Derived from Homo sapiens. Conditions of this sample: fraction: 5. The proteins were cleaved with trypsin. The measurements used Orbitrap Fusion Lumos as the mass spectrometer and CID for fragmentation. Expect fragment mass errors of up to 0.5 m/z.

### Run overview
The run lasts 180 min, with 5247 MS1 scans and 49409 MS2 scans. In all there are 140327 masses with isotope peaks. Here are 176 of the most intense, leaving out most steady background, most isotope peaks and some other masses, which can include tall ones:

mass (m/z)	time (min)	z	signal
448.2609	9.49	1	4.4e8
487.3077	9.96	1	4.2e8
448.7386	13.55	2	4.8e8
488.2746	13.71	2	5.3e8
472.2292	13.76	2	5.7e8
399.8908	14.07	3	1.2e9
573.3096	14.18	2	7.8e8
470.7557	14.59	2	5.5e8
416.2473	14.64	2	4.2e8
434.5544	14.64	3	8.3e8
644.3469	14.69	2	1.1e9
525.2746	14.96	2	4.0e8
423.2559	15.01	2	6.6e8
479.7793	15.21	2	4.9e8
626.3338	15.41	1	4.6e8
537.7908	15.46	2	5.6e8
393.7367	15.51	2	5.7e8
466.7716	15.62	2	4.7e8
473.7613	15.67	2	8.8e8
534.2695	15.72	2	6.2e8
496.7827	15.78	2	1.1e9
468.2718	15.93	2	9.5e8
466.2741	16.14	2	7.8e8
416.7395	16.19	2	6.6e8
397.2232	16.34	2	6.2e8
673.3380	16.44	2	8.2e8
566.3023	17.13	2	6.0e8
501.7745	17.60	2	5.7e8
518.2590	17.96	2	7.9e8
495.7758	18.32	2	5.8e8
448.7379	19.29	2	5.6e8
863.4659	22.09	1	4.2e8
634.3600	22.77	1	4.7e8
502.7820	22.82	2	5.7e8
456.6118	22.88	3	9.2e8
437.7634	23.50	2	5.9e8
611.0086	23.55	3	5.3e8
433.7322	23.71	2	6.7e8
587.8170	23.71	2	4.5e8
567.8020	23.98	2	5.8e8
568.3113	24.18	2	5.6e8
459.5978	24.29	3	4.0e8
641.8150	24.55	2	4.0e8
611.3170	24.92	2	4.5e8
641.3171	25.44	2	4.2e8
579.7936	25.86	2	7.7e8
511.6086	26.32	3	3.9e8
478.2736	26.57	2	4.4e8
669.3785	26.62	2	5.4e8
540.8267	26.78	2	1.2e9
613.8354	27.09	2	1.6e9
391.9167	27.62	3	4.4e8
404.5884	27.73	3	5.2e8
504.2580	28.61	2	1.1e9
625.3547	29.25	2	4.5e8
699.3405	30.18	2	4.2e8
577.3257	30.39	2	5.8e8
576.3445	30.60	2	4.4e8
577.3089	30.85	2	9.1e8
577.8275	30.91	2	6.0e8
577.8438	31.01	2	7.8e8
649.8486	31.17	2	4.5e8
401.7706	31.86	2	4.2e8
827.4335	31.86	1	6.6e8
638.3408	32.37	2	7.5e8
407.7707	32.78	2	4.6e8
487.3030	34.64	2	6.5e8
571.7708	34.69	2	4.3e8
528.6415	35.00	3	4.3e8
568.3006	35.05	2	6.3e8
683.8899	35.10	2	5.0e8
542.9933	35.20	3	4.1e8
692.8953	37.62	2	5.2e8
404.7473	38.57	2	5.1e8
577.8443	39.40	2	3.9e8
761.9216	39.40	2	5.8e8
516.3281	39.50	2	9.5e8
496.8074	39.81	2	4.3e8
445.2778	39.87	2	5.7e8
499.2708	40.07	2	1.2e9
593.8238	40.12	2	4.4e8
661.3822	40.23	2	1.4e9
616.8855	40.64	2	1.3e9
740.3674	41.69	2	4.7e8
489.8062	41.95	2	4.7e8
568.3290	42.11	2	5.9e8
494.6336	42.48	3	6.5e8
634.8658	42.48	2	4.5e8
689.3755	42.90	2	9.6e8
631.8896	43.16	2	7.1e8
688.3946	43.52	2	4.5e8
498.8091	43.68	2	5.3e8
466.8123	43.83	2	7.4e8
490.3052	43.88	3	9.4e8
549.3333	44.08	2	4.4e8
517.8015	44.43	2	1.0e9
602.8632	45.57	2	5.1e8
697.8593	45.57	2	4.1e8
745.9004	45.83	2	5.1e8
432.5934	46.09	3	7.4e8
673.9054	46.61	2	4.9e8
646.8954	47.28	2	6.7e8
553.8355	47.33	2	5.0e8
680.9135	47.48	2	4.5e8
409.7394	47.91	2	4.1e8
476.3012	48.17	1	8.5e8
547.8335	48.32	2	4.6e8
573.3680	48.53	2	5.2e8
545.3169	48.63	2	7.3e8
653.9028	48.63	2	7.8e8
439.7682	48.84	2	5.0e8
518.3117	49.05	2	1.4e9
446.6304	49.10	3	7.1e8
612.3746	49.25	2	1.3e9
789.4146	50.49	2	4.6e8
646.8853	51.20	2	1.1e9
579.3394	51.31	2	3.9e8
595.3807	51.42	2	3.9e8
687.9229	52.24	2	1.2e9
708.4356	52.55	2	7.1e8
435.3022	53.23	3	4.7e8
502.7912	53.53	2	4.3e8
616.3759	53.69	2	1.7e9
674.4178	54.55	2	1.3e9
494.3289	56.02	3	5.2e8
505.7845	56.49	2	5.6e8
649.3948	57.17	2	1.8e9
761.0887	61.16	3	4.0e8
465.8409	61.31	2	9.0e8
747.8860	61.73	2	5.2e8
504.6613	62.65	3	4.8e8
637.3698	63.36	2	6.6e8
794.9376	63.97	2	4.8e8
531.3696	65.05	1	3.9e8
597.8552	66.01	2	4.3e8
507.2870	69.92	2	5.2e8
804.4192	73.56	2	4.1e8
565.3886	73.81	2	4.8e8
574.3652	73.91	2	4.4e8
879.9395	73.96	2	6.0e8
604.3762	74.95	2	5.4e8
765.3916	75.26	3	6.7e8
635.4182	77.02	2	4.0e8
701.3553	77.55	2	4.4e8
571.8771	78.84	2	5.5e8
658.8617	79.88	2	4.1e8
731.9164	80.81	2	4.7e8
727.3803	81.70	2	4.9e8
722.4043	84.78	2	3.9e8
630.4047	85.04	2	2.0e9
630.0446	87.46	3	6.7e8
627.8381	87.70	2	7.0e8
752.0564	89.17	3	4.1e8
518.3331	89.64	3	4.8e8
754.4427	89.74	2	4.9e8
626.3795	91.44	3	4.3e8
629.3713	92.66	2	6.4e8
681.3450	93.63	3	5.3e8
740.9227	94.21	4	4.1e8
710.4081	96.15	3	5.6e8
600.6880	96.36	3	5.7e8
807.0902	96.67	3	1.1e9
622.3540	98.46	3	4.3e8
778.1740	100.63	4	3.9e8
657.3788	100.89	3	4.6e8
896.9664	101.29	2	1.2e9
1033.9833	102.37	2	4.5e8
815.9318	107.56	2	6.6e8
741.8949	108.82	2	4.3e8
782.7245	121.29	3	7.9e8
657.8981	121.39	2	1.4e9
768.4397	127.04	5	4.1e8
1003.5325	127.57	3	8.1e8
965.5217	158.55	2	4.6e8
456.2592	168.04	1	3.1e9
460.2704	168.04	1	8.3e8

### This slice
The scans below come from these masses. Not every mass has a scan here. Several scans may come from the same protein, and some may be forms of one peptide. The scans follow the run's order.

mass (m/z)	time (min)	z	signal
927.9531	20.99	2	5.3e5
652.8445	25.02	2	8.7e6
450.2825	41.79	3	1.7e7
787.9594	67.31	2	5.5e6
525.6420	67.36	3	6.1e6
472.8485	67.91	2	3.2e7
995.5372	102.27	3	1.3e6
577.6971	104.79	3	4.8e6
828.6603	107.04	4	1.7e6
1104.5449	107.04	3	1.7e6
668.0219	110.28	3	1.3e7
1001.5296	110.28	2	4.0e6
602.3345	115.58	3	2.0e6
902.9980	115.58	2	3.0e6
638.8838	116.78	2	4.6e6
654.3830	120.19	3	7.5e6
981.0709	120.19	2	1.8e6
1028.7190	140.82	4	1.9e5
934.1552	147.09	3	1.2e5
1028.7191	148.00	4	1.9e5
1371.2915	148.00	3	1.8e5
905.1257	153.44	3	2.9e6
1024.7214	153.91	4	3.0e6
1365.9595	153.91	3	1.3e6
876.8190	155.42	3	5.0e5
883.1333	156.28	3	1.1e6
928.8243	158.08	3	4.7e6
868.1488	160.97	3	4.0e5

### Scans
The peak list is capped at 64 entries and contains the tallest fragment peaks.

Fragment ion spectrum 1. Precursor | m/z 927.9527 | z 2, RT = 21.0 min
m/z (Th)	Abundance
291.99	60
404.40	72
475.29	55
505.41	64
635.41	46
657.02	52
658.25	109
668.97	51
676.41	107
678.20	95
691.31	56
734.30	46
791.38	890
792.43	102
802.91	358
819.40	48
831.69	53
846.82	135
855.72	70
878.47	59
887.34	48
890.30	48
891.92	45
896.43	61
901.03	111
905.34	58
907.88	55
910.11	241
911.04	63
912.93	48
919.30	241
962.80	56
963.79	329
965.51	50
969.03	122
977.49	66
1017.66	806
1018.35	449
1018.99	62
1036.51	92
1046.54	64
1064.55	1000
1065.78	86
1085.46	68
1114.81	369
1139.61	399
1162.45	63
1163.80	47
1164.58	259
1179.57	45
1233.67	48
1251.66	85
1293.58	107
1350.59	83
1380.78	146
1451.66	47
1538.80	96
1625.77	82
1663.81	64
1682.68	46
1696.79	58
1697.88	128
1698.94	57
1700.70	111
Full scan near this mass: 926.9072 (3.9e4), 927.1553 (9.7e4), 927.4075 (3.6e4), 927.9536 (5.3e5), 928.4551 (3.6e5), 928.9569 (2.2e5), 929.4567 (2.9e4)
Peak annotations: {"b2": 404.40, "b3": 475.29, "y5": 505.41, "b5-H2O": 658.25, "b5": 676.41, "b6": 791.38, "b6 isotope": 792.43, "y8": 819.40, "b7": 878.47, "parent-H2O++": 919.30, "b8": 965.51, "y10": 977.49, "b9": 1036.51, "y11-H2O": 1046.54, "y11": 1064.55, "b10": 1164.58, "y12": 1179.57, "b11-H2O": 1233.67, "b11": 1251.66, "y13": 1293.58, "b12": 1350.59, "y14": 1380.78, "y15": 1451.66, "y16": 1538.80, "b16-NH3": 1663.81}
Interpretation: [TMT6plex]-SSASNDSSAQSVSSGVR
Certainty: almost certain

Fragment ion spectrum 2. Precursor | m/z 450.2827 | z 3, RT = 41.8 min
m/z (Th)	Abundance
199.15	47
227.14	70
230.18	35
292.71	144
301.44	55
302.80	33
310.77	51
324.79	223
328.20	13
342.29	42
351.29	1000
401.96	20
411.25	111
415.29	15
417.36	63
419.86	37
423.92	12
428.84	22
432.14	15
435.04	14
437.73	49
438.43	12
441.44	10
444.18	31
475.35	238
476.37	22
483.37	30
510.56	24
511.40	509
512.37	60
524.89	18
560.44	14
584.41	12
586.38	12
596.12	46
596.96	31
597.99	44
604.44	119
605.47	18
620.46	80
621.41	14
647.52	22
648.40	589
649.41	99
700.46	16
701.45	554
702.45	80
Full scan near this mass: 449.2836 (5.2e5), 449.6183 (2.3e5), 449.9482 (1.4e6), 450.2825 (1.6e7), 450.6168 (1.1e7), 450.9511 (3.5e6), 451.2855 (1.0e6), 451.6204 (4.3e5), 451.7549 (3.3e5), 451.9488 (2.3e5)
Peak annotations: {"y3++": 302.80, "b4++": 324.79, "y4-H2O++": 342.29, "y4++": 351.29, "y5++": 419.86, "b6++": 437.73, "y2": 475.35, "a3": 483.37, "b3": 511.40, "b3 isotope": 512.37, "y3": 604.44, "y3 isotope": 605.47, "a4": 620.46, "b4": 648.40, "b4 isotope": 649.41, "y4": 701.45, "y4 isotope": 702.45}
Interpretation: [TMT6plex]-APLHPEK[TMT6plex]V
Certainty: almost certain

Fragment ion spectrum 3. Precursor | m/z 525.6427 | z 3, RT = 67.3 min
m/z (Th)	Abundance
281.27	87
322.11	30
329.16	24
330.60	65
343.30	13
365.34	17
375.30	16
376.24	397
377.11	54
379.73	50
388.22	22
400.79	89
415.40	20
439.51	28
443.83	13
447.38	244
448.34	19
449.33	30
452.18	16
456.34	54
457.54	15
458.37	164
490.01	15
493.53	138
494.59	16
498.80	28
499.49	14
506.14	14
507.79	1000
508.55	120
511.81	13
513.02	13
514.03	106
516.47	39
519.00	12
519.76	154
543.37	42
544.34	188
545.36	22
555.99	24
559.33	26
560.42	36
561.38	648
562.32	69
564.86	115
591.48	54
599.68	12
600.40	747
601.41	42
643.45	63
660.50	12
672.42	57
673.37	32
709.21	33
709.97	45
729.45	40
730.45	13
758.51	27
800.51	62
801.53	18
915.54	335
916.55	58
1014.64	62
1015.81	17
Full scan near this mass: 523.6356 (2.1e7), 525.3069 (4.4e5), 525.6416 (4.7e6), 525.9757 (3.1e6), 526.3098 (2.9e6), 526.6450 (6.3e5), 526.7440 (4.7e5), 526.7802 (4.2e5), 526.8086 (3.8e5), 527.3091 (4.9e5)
Peak annotations: {"y3++": 281.27, "y1": 376.24, "y1 isotope": 377.11, "y5++": 388.22, "b6++": 400.79, "y2": 447.38, "y2 isotope": 448.34, "b7-H2O++": 449.33, "b2": 456.34, "b2 isotope": 457.54, "b7++": 458.37, "b8-H2O++": 498.80, "b8++": 507.79, "parent-H2O+++": 519.76, "y3-NH3": 544.34, "y3-NH3 isotope": 545.36, "y9++": 560.42, "y3": 561.38, "y3 isotope": 562.32, "b9++": 564.86, "b10-H2O++": 591.48, "b10++": 600.40, "y4-NH3": 643.45, "b4": 672.42, "b4 isotope": 673.37, "b5": 729.45, "b5 isotope": 730.45, "b6": 800.51, "b6 isotope": 801.53, "b7": 915.54, "b7 isotope": 916.55, "b8": 1014.64, "b8 isotope": 1015.81}
Interpretation: [TMT6plex]-LLSEGADVNAK[TMT6plex]
Certainty: almost certain

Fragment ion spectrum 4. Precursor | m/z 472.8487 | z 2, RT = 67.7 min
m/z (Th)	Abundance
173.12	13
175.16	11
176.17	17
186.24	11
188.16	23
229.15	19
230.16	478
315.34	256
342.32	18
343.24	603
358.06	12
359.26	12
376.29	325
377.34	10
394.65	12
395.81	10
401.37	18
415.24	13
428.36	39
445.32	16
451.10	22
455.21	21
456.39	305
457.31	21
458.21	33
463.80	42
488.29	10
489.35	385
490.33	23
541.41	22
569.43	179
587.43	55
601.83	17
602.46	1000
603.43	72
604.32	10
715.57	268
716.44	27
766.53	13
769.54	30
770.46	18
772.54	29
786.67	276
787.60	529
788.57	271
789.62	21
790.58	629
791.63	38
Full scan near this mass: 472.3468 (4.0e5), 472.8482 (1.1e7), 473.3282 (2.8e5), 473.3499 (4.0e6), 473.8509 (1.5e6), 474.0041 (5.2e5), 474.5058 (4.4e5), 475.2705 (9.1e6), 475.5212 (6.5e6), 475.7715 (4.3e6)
Peak annotations: none
Interpretation: no reliable match

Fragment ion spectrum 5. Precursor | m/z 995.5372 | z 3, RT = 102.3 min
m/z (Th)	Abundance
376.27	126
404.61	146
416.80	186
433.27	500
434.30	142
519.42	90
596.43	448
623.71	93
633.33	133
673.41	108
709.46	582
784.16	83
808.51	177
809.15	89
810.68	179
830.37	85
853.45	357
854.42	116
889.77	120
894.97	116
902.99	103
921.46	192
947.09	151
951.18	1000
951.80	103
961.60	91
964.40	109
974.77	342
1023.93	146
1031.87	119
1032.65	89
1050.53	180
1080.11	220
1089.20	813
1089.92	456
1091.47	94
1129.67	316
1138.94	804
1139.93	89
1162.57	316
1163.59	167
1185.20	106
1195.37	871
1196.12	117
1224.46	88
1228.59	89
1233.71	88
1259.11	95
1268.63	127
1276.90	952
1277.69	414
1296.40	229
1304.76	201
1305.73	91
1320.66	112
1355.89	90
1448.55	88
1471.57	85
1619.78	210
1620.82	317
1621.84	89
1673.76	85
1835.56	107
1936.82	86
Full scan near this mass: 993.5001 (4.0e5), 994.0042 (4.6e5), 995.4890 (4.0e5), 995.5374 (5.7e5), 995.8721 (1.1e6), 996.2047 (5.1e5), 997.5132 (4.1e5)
Peak annotations: {"y1": 376.27, "y2": 433.27, "y2 isotope": 434.30, "y3": 596.43, "y4": 709.46, "y5": 808.51, "b6 or b14++": 853.45, "y14-H2O++": 902.99, "y6": 921.46, "b18-H2O++": 1080.11, "b18++": 1089.20, "b19-H2O++": 1129.67, "b19++": 1138.94, "b9": 1162.57, "b9 isotope": 1163.59, "b20++": 1195.37, "b21++": 1276.90, "b22-H2O++": 1296.40, "b11": 1320.66}
Interpretation: [TMT6plex]-AYSSSQPVISAQEQETQIVLYGK[TMT6plex]
Certainty: highly likely

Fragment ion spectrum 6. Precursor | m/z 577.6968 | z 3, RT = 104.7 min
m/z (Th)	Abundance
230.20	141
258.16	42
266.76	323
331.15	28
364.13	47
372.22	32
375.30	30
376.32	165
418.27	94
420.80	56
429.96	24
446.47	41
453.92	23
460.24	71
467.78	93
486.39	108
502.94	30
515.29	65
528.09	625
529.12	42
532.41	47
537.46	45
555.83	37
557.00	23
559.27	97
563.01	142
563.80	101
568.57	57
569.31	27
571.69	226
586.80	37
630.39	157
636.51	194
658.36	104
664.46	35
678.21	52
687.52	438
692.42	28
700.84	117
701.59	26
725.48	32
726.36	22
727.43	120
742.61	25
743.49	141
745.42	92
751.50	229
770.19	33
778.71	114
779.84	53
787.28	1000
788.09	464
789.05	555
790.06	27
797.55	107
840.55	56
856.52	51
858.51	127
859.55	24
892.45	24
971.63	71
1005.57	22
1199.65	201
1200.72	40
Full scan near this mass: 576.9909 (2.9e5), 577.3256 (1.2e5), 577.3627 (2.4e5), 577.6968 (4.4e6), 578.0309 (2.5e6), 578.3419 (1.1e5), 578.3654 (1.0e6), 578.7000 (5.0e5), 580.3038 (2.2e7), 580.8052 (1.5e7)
Peak annotations: {"y2++": 266.76, "b1": 331.15, "y1": 376.32, "b6-H2O++": 420.80, "b6++": 429.96, "b2": 460.24, "y10+++": 467.78, "b7++": 486.39, "y2-NH3": 515.29, "y2": 532.41, "y7++": 537.46, "b3": 559.27, "parent-H2O+++": 571.69, "y8++": 586.80, "y3-NH3 or a4": 630.39, "y9++": 636.51, "b4": 658.36, "y10++": 700.84, "b5-H2O": 727.43, "y4-NH3": 743.49, "b5": 745.42, "b6-H2O": 840.55, "y5-NH3": 856.52, "b6": 858.51, "b6 isotope": 859.55, "b7": 971.63, "b9": 1199.65, "b9 isotope": 1200.72}
Interpretation: [TMT6plex]-TEVVSLLLDRK[TMT6plex]
Certainty: almost certain

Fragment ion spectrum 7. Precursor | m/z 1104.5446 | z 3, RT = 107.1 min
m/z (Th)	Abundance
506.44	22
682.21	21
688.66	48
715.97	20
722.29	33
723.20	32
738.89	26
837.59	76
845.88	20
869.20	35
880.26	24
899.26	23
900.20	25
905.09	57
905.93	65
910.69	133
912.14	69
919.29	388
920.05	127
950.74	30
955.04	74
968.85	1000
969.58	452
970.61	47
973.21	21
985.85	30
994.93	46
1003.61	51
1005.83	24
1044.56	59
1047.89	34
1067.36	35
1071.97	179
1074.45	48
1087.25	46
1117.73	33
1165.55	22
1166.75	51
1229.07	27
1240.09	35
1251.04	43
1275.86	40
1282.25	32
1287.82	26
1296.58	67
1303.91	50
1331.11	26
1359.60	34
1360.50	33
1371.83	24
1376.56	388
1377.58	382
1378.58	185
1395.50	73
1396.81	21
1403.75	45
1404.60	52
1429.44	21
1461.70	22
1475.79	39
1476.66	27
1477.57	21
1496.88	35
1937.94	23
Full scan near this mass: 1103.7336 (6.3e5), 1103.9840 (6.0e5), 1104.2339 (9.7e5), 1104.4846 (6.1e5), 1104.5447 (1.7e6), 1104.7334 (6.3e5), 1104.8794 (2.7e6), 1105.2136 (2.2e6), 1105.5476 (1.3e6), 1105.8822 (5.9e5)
Peak annotations: {"y6": 722.29, "b13++": 837.59, "b14++": 919.29, "b15++": 968.85, "b7": 1003.61, "y10": 1165.55, "y12-NH3": 1359.60, "y12-NH3 isotope": 1360.50, "y12": 1376.56, "y12 isotope": 1377.58, "b23++": 1403.75, "y13": 1475.79, "y13 isotope": 1476.66}
Interpretation: [TMT6plex]-HPVIDVLLGEQDQYVPNNTDLSEDSER
Certainty: highly likely

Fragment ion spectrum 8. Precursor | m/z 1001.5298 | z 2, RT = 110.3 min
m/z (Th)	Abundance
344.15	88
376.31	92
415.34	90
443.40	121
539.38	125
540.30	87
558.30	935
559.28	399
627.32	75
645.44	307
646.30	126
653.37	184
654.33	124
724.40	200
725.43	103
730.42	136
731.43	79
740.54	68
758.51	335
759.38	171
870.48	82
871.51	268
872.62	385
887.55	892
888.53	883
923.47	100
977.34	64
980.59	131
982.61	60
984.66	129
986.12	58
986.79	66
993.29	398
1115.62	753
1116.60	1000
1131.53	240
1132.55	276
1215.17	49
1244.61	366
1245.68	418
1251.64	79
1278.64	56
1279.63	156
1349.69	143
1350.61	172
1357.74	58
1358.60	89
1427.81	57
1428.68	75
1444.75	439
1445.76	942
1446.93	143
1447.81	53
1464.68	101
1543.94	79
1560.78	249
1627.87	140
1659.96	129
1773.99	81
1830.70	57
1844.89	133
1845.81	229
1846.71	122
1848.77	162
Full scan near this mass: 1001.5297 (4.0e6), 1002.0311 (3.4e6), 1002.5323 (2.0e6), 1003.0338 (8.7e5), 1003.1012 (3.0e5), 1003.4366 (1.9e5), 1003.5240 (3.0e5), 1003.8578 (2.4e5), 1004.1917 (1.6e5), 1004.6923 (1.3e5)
Peak annotations: {"b1": 344.15, "y1": 376.31, "a2": 415.34, "b2": 443.40, "y2": 539.38, "b3": 558.30, "b3 isotope": 559.28, "b4-H2O": 627.32, "b4": 645.44, "b4 isotope": 646.30, "y3": 653.37, "y4": 724.40, "y4 isotope": 725.43, "a5": 730.42, "b5-H2O": 740.54, "b5": 758.51, "b5 isotope": 759.38, "y5-NH3": 870.48, "b6": 871.51, "y5": 887.55, "b7-H2O": 982.61, "b8": 1115.62, "y7": 1131.53, "y8": 1244.61, "b9": 1278.64, "b10": 1349.69, "y9": 1357.74, "y10-NH3": 1427.81, "y10": 1444.75, "b11-H2O": 1445.76, "b11-H2O isotope": 1446.93}
Interpretation: [TMT6plex]-NVDSILEDYANYK[TMT6plex]
Certainty: almost certain

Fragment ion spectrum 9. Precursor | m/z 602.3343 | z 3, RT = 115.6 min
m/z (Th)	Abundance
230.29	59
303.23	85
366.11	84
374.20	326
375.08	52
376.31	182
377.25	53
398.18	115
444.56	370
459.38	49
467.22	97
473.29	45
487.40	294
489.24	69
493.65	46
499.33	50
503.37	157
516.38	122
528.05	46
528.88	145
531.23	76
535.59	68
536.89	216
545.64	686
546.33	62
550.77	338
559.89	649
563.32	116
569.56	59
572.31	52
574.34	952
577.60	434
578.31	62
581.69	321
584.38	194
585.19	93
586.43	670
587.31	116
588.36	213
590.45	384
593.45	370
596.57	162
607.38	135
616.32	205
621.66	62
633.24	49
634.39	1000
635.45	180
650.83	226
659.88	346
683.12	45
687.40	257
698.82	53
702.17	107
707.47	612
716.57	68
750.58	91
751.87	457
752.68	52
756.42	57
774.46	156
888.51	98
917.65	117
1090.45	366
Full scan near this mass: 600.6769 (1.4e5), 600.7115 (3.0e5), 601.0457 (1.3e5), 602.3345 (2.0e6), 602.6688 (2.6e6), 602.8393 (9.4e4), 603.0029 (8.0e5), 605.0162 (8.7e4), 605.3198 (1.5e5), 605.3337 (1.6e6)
Peak annotations: {"b4++": 366.11, "y1": 376.31, "y1 isotope": 377.25, "a2": 459.38, "b2 or y2-H2O": 487.40, "b7-H2O++": 528.05, "b7++": 536.89, "y8++": 581.69, "b8++": 586.43, "parent-H2O+++": 596.57, "y3-H2O": 616.32, "y3": 634.39, "y3 isotope": 635.45, "b9++": 650.83, "y9++": 659.88, "y4-NH3": 716.57}
Interpretation: [TMT6plex]-EQRSRGEVEEK[TMT6plex]
Certainty: almost certain

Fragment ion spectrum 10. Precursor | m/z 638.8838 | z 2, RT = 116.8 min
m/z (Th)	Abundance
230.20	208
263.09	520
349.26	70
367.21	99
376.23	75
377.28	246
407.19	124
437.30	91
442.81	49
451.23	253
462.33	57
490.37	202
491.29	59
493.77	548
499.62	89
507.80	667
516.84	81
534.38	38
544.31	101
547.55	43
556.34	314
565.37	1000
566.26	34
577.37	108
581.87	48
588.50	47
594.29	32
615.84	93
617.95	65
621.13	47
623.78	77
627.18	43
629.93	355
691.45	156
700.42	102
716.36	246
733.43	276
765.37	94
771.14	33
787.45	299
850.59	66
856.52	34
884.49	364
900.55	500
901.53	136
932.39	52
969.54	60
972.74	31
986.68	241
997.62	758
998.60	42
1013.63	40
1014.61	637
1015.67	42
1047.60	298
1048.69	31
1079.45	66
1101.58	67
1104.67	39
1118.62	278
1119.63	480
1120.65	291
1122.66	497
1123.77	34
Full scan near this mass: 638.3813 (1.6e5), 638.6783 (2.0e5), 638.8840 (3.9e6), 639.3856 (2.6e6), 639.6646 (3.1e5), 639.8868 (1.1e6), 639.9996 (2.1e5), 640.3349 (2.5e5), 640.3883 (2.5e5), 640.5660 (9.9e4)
Peak annotations: {"y2": 263.09, "a1": 349.26, "b4++": 367.21, "y3": 376.23, "b1": 377.28, "b6++ or y8++": 451.23, "a2": 462.33, "b2": 490.37, "b2 isotope": 491.29, "b7++": 507.80, "y5": 544.31, "b8++": 556.34, "b3": 577.37, "parent-H2O++": 629.93, "y6": 700.42, "b4-NH3": 716.36, "b4": 733.43, "y7": 787.45, "b6-NH3": 884.49, "y8": 900.55, "b7-NH3": 997.62, "b7-NH3 isotope": 998.60, "b7": 1014.61, "b7 isotope": 1015.67}
Interpretation: [TMT6plex]-FLSRPALPF
Certainty: almost certain

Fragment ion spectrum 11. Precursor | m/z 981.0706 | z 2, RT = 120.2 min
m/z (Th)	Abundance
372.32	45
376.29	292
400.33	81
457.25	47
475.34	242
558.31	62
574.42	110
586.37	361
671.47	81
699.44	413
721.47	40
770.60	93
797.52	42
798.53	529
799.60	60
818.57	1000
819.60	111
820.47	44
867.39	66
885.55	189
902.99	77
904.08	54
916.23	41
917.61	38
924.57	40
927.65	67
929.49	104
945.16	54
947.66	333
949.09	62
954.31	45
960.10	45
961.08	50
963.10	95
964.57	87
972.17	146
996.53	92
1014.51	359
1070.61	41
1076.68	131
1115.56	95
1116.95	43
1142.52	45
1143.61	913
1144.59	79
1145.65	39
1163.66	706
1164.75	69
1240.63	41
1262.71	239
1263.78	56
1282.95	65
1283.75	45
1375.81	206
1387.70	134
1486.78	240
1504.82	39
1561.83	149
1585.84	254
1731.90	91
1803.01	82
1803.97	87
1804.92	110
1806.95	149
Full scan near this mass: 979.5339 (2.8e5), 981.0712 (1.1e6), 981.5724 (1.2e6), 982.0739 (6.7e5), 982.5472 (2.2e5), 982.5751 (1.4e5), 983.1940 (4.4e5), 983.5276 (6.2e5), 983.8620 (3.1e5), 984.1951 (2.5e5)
Peak annotations: {"a2": 372.32, "y1": 376.29, "b2": 400.33, "y2": 475.34, "a4": 558.31, "y3": 574.42, "b4": 586.37, "a5": 671.47, "b5": 699.44, "y4": 721.47, "a6": 770.60, "b6": 798.53, "b6 isotope": 799.60, "y5": 818.57, "y5 isotope": 819.60, "b7-H2O": 867.39, "b7": 885.55, "y6-H2O": 929.49, "y6": 947.66, "parent-H2O++": 972.17, "b8-H2O": 996.53, "b8": 1014.51, "y7": 1076.68, "b9": 1143.61, "b9 isotope": 1144.59, "y8": 1163.66, "y8 isotope": 1164.75, "b10": 1240.63, "y9": 1262.71, "y9 isotope": 1263.78, "y10": 1375.81, "b11": 1387.70, "b12": 1486.78, "y11": 1504.82, "y12": 1561.83, "b13": 1585.84}
Interpretation: [TMT6plex]-GIGELVSEEPFVVK[TMT6plex]
Certainty: almost certain

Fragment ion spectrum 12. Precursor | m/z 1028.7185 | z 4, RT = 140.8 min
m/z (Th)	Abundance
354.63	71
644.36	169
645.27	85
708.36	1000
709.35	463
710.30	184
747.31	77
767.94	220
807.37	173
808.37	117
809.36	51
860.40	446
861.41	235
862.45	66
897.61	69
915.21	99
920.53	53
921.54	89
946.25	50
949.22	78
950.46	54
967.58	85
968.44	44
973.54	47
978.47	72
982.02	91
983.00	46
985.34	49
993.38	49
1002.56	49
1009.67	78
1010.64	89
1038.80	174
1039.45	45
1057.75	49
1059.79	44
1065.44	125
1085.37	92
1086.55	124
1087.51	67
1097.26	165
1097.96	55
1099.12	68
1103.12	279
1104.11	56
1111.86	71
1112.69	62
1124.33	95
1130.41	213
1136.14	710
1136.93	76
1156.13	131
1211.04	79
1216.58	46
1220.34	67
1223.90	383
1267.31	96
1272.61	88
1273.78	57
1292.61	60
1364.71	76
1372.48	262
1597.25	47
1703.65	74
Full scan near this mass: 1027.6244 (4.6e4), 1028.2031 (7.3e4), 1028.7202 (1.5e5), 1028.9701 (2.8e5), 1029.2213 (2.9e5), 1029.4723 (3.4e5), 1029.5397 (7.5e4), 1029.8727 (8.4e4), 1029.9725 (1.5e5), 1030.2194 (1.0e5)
Peak annotations: {"y6++": 354.63, "y6": 708.36, "y6 isotope": 709.35, "b4": 747.31, "y7": 807.37, "b5": 860.40, "b5 isotope": 861.41, "y8": 920.53, "y17++": 946.25, "y9-H2O": 1065.44, "b7": 1086.55, "b7 isotope": 1087.51, "y23-H2O++ or y23-NH3++": 1223.90, "b8": 1272.61, "b8 isotope": 1273.78}
Interpretation: [TMT6plex]-C[Carbamidomethyl]VEELPEWNFDGSSTLQSEGSNSDMYLVPAAM[Oxidation]FR
Certainty: highly likely

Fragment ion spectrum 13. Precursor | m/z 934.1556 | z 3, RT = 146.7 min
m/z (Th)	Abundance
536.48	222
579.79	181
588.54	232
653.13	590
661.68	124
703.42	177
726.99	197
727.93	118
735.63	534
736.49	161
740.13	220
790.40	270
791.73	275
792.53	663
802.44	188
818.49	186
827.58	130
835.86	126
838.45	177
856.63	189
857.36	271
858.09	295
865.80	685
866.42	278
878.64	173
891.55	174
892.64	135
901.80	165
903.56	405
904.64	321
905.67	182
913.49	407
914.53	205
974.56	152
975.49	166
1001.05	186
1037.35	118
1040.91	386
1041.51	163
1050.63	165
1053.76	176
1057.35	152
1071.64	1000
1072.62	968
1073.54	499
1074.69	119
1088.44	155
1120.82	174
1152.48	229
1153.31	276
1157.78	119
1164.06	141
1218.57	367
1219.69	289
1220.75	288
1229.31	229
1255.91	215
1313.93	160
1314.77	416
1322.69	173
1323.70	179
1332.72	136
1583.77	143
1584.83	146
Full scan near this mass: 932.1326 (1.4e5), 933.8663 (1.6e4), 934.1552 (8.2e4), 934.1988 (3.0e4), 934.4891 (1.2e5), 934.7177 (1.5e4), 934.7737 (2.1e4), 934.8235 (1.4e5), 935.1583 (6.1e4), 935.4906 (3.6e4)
Peak annotations: {"y11++": 536.48, "y7": 703.42, "b11++": 735.63, "y14++": 740.13, "b5": 790.40, "y8": 802.44, "b13++": 865.80, "y9 or b6": 903.56, "y17++ or b14++": 913.49, "y10 or b7": 974.56, "b17-H2O++": 1040.91, "y11": 1071.64, "y12": 1218.57, "y12 isotope": 1219.69, "b23++": 1313.93, "b10": 1322.69, "b10 isotope": 1323.70}
Interpretation: [TMT6plex]-FQDAVLANSFFIM[Oxidation]PATVADATAVR
Certainty: highly likely

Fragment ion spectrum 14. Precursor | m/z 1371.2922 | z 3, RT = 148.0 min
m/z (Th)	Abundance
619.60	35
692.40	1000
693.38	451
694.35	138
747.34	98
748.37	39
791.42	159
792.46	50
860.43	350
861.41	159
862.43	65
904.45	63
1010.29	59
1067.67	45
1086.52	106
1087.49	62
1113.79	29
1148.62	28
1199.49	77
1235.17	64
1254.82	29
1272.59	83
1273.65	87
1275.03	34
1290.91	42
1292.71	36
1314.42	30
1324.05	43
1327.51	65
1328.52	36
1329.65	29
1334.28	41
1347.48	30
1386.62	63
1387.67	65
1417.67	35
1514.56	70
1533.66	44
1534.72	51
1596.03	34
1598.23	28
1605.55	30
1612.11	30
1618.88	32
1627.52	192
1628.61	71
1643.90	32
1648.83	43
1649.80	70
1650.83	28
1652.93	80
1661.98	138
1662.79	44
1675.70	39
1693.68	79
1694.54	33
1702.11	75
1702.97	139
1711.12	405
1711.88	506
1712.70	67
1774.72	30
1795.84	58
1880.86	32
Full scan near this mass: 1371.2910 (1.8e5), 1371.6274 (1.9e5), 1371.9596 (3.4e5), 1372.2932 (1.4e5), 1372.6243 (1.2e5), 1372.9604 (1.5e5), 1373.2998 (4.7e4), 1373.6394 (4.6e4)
The same neutral mass as scan 12, at another charge, but 7 min later. A modification may sit on another residue here, which would move the fragments between the two sites. The peaks in common include scan 12's b4, b5, b7 and b8.
Peak annotations: {"y6": 692.40, "y6 isotope": 693.38, "b4": 747.34, "b4 isotope": 748.37, "y7": 791.42, "y7 isotope": 792.46, "b5": 860.43, "b5 isotope": 861.41, "y8": 904.45, "y9": 1067.67, "b7": 1086.52, "b7 isotope": 1087.49, "b8": 1272.59, "b9": 1386.62, "b9 isotope": 1387.67, "b10": 1533.66, "b10 isotope": 1534.72, "b11": 1648.83, "b28++": 1711.12, "b13-H2O": 1774.72}
Interpretation: [TMT6plex]-C[Carbamidomethyl]VEELPEWNFDGSSTLQSEGSNSDM[Oxidation]YLVPAAMFR
Certainty: highly likely

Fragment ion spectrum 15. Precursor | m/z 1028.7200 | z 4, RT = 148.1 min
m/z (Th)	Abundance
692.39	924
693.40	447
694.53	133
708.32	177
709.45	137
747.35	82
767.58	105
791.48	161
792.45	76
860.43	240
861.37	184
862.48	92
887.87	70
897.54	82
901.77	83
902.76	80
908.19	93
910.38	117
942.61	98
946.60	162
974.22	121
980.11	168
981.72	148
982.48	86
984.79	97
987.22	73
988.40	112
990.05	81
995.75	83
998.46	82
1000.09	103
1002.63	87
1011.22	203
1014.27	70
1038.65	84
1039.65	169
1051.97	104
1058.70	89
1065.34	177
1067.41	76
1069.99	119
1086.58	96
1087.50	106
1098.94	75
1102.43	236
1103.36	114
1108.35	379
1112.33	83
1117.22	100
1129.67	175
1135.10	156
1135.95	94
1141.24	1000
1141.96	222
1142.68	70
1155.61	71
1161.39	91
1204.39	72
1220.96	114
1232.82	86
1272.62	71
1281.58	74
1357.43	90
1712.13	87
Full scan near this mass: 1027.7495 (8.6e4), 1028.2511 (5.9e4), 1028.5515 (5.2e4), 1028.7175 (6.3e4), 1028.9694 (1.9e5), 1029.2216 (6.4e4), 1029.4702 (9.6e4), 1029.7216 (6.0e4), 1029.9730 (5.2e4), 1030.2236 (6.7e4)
The same neutral mass as scan 14, in a different charge state and at about the same time. Recurring here: scan 14's b4, b5, b7, b8, y6, y7 and y9.
Peak annotations: {"y6": 692.39, "y6 isotope": 693.40, "b4": 747.35, "y7": 791.48, "y7 isotope": 792.45, "b5": 860.43, "y9": 1067.41, "b7": 1086.58, "y20++": 1117.22, "y22++": 1204.39, "y23++": 1232.82, "b8": 1272.62}
Interpretation: [TMT6plex]-C[Carbamidomethyl]VEELPEWNFDGSSTLQSEGSNSDM[Oxidation]YLVPAAMFR
Certainty: highly likely

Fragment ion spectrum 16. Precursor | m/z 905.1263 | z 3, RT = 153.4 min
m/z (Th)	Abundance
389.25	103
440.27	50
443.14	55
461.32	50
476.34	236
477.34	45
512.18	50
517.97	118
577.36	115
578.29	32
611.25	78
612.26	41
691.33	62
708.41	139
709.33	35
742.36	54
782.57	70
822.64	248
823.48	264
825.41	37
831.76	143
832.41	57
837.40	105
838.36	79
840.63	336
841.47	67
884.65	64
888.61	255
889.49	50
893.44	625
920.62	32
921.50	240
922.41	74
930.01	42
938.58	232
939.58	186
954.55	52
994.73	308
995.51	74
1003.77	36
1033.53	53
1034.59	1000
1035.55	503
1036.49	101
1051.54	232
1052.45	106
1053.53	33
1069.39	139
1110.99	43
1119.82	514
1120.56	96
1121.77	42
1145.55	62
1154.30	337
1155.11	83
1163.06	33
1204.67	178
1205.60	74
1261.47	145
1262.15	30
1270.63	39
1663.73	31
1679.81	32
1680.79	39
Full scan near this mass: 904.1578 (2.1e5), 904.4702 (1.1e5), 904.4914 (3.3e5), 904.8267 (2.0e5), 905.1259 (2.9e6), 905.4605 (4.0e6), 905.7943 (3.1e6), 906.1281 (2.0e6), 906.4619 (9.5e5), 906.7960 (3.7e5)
Peak annotations: {"y3": 389.25, "y4": 476.34, "y4 isotope": 477.34, "b7++": 517.97, "y5": 577.36, "y5 isotope": 578.29, "y6": 708.41, "y6 isotope": 709.33, "b12++": 782.57, "y7": 837.40, "y15++": 840.63, "b14++": 888.61, "b6": 921.50, "b6 isotope": 922.41, "b15-H2O++": 930.01, "y8": 938.58, "b16-H2O++": 994.73, "y9-H2O": 1033.53, "b7": 1034.59, "b7 isotope": 1035.55, "y9": 1051.54, "y9 isotope": 1052.45, "b17++": 1069.39, "b18++": 1119.82, "b19-H2O++": 1154.30, "b19++": 1163.06, "a9 or b20-H2O++": 1204.67, "y15": 1679.81, "y15 isotope": 1680.79}
Interpretation: [TMT6plex]-GQFEMVIPTEDSVITEMTSTLR
Certainty: almost certain

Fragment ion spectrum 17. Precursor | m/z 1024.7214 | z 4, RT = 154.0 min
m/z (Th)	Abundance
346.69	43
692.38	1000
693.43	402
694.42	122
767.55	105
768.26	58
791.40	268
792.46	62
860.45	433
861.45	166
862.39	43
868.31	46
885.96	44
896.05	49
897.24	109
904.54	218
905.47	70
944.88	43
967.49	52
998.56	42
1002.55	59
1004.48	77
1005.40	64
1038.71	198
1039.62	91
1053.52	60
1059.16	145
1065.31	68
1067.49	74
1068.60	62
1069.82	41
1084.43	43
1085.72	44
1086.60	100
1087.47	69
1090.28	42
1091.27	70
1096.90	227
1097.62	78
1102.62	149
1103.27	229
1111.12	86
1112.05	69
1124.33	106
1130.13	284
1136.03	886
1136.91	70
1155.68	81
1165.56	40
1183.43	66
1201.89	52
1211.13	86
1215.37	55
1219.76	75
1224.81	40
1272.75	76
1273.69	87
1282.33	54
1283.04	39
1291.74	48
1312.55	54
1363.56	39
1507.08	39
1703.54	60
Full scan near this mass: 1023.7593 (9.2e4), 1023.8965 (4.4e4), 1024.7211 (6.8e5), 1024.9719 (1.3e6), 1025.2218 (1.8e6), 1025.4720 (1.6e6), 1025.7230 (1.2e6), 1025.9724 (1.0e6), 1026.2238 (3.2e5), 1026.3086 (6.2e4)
Against scan 12, the neutral mass is about 15.99 Da lighter. Recurring here: scan 12's b5, b7 and b8. Moved by the same mass, divided by the ion's charge: scan 12's y6 to 692.38, y6++ to 346.69, y7 to 791.40, y8 to 904.54.
Peak annotations: {"y6++": 346.69, "y6": 692.38, "y6 isotope": 693.43, "b10++": 767.55, "y7": 791.40, "y7 isotope": 792.46, "b5": 860.45, "b5 isotope": 861.45, "y8": 904.54, "y8 isotope": 905.47, "y9": 1067.49, "b7": 1086.60, "b7 isotope": 1087.47, "b17-H2O++": 1102.62, "b19++": 1219.76, "y23++": 1224.81, "b8": 1272.75, "y24++": 1282.33, "b21++": 1291.74}
Interpretation: [TMT6plex]-C[Carbamidomethyl]VEELPEWNFDGSSTLQSEGSNSDMYLVPAAMFR
Certainty: highly likely

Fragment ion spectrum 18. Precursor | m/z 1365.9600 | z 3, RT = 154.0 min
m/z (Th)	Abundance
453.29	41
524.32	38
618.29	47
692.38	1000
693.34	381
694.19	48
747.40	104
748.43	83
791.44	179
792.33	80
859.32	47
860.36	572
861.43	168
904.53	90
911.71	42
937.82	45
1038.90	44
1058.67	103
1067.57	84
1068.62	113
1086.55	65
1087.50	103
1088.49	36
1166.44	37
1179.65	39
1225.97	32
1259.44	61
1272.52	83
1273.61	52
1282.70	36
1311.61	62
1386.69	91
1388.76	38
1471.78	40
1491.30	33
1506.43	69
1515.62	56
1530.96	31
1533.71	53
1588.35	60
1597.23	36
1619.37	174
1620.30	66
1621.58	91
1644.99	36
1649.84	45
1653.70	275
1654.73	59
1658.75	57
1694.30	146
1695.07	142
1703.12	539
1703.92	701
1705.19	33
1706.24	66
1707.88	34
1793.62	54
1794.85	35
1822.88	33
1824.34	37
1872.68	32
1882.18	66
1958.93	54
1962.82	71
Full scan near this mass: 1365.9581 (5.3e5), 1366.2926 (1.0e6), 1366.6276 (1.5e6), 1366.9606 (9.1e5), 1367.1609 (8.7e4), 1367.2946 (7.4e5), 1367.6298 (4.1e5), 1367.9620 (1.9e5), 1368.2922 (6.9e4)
Same neutral mass as scan 17, at another charge and at about the same time. The peaks in common include that scan's b5, b7, b8, y6, y7, y8 and y9.
Peak annotations: {"y3": 453.29, "y4": 524.32, "b3": 618.29, "y6": 692.38, "y6 isotope": 693.34, "b4": 747.40, "y7": 791.44, "y7 isotope": 792.33, "b5": 860.36, "b5 isotope": 861.43, "y8": 904.53, "y17++": 937.82, "y19++": 1058.67, "y9": 1067.57, "b7-H2O": 1068.62, "b7": 1086.55, "b8": 1272.52, "b8 isotope": 1273.61, "b9": 1386.69, "b10": 1533.71, "b27++": 1653.70, "y15": 1658.75, "b28++": 1703.12, "b15-H2O": 1962.82}
Interpretation: [TMT6plex]-C[Carbamidomethyl]VEELPEWNFDGSSTLQSEGSNSDMYLVPAAMFR
Certainty: almost certain

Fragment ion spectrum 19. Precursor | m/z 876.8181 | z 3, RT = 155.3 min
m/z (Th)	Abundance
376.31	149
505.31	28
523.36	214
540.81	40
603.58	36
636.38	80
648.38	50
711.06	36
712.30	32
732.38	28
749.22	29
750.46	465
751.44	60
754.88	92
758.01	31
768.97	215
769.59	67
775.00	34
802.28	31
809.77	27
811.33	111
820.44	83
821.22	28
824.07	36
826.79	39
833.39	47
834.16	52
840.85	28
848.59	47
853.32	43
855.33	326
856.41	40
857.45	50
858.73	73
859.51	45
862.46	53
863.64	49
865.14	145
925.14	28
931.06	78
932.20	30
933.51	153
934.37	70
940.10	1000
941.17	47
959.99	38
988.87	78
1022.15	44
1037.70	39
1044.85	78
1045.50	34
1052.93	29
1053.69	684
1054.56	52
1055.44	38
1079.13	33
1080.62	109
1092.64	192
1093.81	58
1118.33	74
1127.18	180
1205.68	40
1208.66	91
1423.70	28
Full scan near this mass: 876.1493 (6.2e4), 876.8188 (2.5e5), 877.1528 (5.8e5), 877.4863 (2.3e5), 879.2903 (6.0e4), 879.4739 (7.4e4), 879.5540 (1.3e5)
Peak annotations: {"y1": 376.31, "y2-H2O": 505.31, "y2": 523.36, "y3": 636.38, "b9++": 648.38, "y10++": 711.06, "y4": 750.46, "y4 isotope": 751.44, "b11++": 768.97, "y11++": 775.00, "b5": 820.44, "y12++": 848.59, "b6": 933.51, "b6 isotope": 934.37, "b14++": 940.10, "b16++": 1053.69, "b7": 1080.62, "y7": 1092.64, "y7 isotope": 1093.81, "b17++": 1127.18, "y8": 1205.68, "b8": 1208.66, "b10": 1423.70}
Interpretation: [TMT6plex]-TINDFLFQSQIDNINLFK[TMT6plex]
Certainty: almost certain

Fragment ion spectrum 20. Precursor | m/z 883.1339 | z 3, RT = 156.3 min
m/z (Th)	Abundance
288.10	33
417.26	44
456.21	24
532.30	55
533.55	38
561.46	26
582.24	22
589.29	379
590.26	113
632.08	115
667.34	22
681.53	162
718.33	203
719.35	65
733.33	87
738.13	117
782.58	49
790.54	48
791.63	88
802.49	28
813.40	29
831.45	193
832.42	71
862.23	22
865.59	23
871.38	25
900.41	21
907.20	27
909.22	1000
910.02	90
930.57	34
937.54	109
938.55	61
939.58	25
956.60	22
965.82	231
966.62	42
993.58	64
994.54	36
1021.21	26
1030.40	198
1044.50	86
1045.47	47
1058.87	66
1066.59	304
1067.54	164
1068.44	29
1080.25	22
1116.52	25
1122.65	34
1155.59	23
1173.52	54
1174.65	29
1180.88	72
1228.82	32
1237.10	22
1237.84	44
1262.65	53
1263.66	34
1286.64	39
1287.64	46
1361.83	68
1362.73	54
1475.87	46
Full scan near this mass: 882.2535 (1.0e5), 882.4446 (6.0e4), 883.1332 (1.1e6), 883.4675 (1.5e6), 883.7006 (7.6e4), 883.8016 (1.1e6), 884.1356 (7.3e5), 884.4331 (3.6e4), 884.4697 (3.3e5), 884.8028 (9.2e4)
Peak annotations: {"y3": 417.26, "y4": 532.30, "b3": 561.46, "y5": 589.29, "y5 isotope": 590.26, "b10++": 632.08, "b11++": 681.53, "y6": 718.33, "y6 isotope": 719.35, "b5": 733.33, "b12++": 738.13, "b6": 790.54, "y14++": 791.63, "b13++": 802.49, "y7-H2O": 813.40, "y7": 831.45, "y7 isotope": 832.42, "b15++": 909.22, "y8": 930.57, "b7": 937.54, "b7 isotope": 938.55, "b16-H2O++": 956.60, "b16++": 965.82, "y18++": 993.58, "b17-H2O++": 1021.21, "b17++": 1030.40, "y9": 1044.50, "y9 isotope": 1045.47, "b8": 1066.59, "b8 isotope": 1067.54, "y10-H2O": 1155.59, "y10": 1173.52, "y10 isotope": 1174.65, "b10": 1262.65, "b10 isotope": 1263.66, "y11": 1286.64, "b11": 1361.83, "b11 isotope": 1362.73}
Interpretation: [TMT6plex]-SMITAGFEPVVIENVLEGDELR
Certainty: almost certain

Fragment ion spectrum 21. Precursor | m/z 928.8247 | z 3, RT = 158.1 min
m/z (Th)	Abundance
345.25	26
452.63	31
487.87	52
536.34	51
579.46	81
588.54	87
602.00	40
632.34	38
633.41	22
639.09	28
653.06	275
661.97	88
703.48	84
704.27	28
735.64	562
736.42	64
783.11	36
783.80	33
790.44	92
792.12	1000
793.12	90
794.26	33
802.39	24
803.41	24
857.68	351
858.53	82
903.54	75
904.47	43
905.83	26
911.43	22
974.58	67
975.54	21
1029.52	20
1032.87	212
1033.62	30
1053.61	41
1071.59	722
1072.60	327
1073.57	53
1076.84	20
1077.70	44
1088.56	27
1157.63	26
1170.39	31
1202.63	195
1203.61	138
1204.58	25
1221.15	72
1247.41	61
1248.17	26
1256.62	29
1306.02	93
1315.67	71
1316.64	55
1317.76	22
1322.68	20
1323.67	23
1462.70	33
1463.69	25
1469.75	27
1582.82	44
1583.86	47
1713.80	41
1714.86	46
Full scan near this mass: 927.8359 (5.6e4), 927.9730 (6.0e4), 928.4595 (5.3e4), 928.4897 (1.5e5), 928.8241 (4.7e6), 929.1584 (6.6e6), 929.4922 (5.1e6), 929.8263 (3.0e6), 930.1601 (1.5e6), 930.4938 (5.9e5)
Compared with scan 13, the neutral mass is about 15.99 Da lighter. Shared peaks include scan 13's b5, b10, b11++, y7, y8, y11 and y11++. Moved by the same mass, divided by the ion's charge: that scan's b13++ to 857.68, b23++ to 1306.02, y12 to 1202.63.
Peak annotations: {"y3": 345.25, "y11++": 536.34, "b9-H2O++": 579.46, "b9++": 588.54, "y12++": 602.00, "y6": 632.34, "b10-H2O++": 653.06, "b10++": 661.97, "y7": 703.48, "b11++": 735.64, "b12-H2O++": 783.11, "b5": 790.44, "b12++": 792.12, "y8": 802.39, "b13++": 857.68, "b17-H2O++": 1032.87, "y11-H2O": 1053.61, "y11": 1071.59, "y11 isotope": 1072.60, "b8": 1088.56, "b9-H2O": 1157.63, "y12": 1202.63, "y12 isotope": 1203.61, "b23++": 1306.02, "y13": 1315.67, "y13 isotope": 1316.64, "b10": 1322.68, "y14": 1462.70, "y14 isotope": 1463.69, "b11": 1469.75, "b12": 1582.82, "b12 isotope": 1583.86, "b13": 1713.80, "b13 isotope": 1714.86}
Interpretation: [TMT6plex]-FQDAVLANSFFIMPATVADATAVR
Certainty: almost certain

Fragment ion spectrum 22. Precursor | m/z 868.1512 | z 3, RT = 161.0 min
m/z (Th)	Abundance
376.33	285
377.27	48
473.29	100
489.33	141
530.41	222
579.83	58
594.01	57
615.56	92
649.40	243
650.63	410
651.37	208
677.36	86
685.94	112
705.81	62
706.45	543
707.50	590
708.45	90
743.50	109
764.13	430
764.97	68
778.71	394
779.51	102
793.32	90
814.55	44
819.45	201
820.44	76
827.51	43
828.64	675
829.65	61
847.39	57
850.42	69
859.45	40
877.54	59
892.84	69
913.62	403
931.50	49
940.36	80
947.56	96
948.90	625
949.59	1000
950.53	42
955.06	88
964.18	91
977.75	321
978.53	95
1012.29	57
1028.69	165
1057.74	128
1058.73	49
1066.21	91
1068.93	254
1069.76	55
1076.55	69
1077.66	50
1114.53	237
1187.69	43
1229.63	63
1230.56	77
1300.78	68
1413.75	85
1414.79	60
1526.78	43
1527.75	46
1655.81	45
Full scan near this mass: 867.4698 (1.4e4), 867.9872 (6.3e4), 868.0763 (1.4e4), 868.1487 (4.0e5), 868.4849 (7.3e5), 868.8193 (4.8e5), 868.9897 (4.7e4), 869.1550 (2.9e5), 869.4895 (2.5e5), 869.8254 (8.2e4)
Peak annotations: {"y1": 376.33, "y1 isotope": 377.27, "y2": 489.33, "b9++": 579.83, "b10++": 615.56, "y3": 649.40, "b11++": 650.63, "a5": 677.36, "y4": 706.45, "b12++": 707.50, "b13++": 764.13, "y5": 819.45, "y5 isotope": 820.44, "b14++": 828.64, "y6": 947.56, "b16++": 948.90, "y15++": 949.59, "b17++": 977.75, "b18++": 1057.74, "y7": 1076.55, "y7 isotope": 1077.66, "b19++": 1114.53, "b10": 1229.63, "b11": 1300.78, "b12": 1413.75, "b12 isotope": 1414.79, "b13": 1526.78, "b13 isotope": 1527.75, "b14": 1655.81}
Interpretation: [TMT6plex]-APYSGPQDLAALLEQIGC[Carbamidomethyl]LK[TMT6plex]
Certainty: almost certain

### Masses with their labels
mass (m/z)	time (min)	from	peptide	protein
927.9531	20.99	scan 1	[TMT6plex]-SSASNDSSAQSVSSGVR	ANKRD17
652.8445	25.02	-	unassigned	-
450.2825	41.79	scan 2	[TMT6plex]-APLHPEK[TMT6plex]V	CLPB
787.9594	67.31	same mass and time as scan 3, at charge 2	[TMT6plex]-LLSEGADVNAK[TMT6plex]	CLPB
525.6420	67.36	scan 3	[TMT6plex]-LLSEGADVNAK[TMT6plex]	CLPB
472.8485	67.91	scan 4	unassigned	-
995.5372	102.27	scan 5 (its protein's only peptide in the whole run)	[TMT6plex]-AYSSSQPVISAQEQETQIVLYGK[TMT6plex]	WRN (rests on one peptide)
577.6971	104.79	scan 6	[TMT6plex]-TEVVSLLLDRK[TMT6plex]	ANKRD17
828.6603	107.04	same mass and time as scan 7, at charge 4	[TMT6plex]-HPVIDVLLGEQDQYVPNNTDLSEDSER	MSH3
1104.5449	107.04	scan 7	[TMT6plex]-HPVIDVLLGEQDQYVPNNTDLSEDSER	MSH3
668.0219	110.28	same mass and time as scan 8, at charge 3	[TMT6plex]-NVDSILEDYANYK[TMT6plex]	MORF4L1
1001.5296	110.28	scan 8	[TMT6plex]-NVDSILEDYANYK[TMT6plex]	MORF4L1
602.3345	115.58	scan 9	[TMT6plex]-EQRSRGEVEEK[TMT6plex]	PRPF38B
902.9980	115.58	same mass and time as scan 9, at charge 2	[TMT6plex]-EQRSRGEVEEK[TMT6plex]	PRPF38B
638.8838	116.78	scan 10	[TMT6plex]-FLSRPALPF	UBR4
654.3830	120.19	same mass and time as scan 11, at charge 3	[TMT6plex]-GIGELVSEEPFVVK[TMT6plex]	EXD2
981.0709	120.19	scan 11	[TMT6plex]-GIGELVSEEPFVVK[TMT6plex]	EXD2
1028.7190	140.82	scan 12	[TMT6plex]-C[Carbamidomethyl]VEELPEWNFDGSSTLQSEGSNSDMYLVPAAM[Oxidation]FR	GLUL
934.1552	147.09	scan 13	[TMT6plex]-FQDAVLANSFFIM[Oxidation]PATVADATAVR	UBR4
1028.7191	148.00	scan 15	[TMT6plex]-C[Carbamidomethyl]VEELPEWNFDGSSTLQSEGSNSDM[Oxidation]YLVPAAMFR	GLUL
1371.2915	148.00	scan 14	[TMT6plex]-C[Carbamidomethyl]VEELPEWNFDGSSTLQSEGSNSDM[Oxidation]YLVPAAMFR	GLUL
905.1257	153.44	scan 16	[TMT6plex]-GQFEMVIPTEDSVITEMTSTLR	DOCK4
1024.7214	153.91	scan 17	[TMT6plex]-C[Carbamidomethyl]VEELPEWNFDGSSTLQSEGSNSDMYLVPAAMFR	GLUL
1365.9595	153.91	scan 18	[TMT6plex]-C[Carbamidomethyl]VEELPEWNFDGSSTLQSEGSNSDMYLVPAAMFR	GLUL
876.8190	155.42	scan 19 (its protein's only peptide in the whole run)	[TMT6plex]-TINDFLFQSQIDNINLFK[TMT6plex]	DDX11 (or a close relative) (rests on one peptide)
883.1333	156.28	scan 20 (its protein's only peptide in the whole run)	[TMT6plex]-SMITAGFEPVVIENVLEGDELR	SEPSECS (rests on one peptide)
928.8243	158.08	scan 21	[TMT6plex]-FQDAVLANSFFIMPATVADATAVR	UBR4
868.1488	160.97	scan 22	[TMT6plex]-APYSGPQDLAALLEQIGC[Carbamidomethyl]LK[TMT6plex]	ANKS3

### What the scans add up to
- Scans 1 and 6: 2 peptides of Ankyrin repeat domain-containing protein 17 (ANKRD17, O75179). These scans cover residues 1265-1275 and 2382-2398 of its 2603 residues.
- Scans 2 and 3: 2 peptides of Mitochondrial disaggregase (CLPB, Q9H078). These scans cover residues 153-163 and 696-703 of its 707 residues.
- Scans 10, 13 and 21: 2 peptides of E3 ubiquitin-protein ligase UBR4 (UBR4, Q5T4S7). These scans cover residues 273-296 and 4713-4721 of its 5183 residues.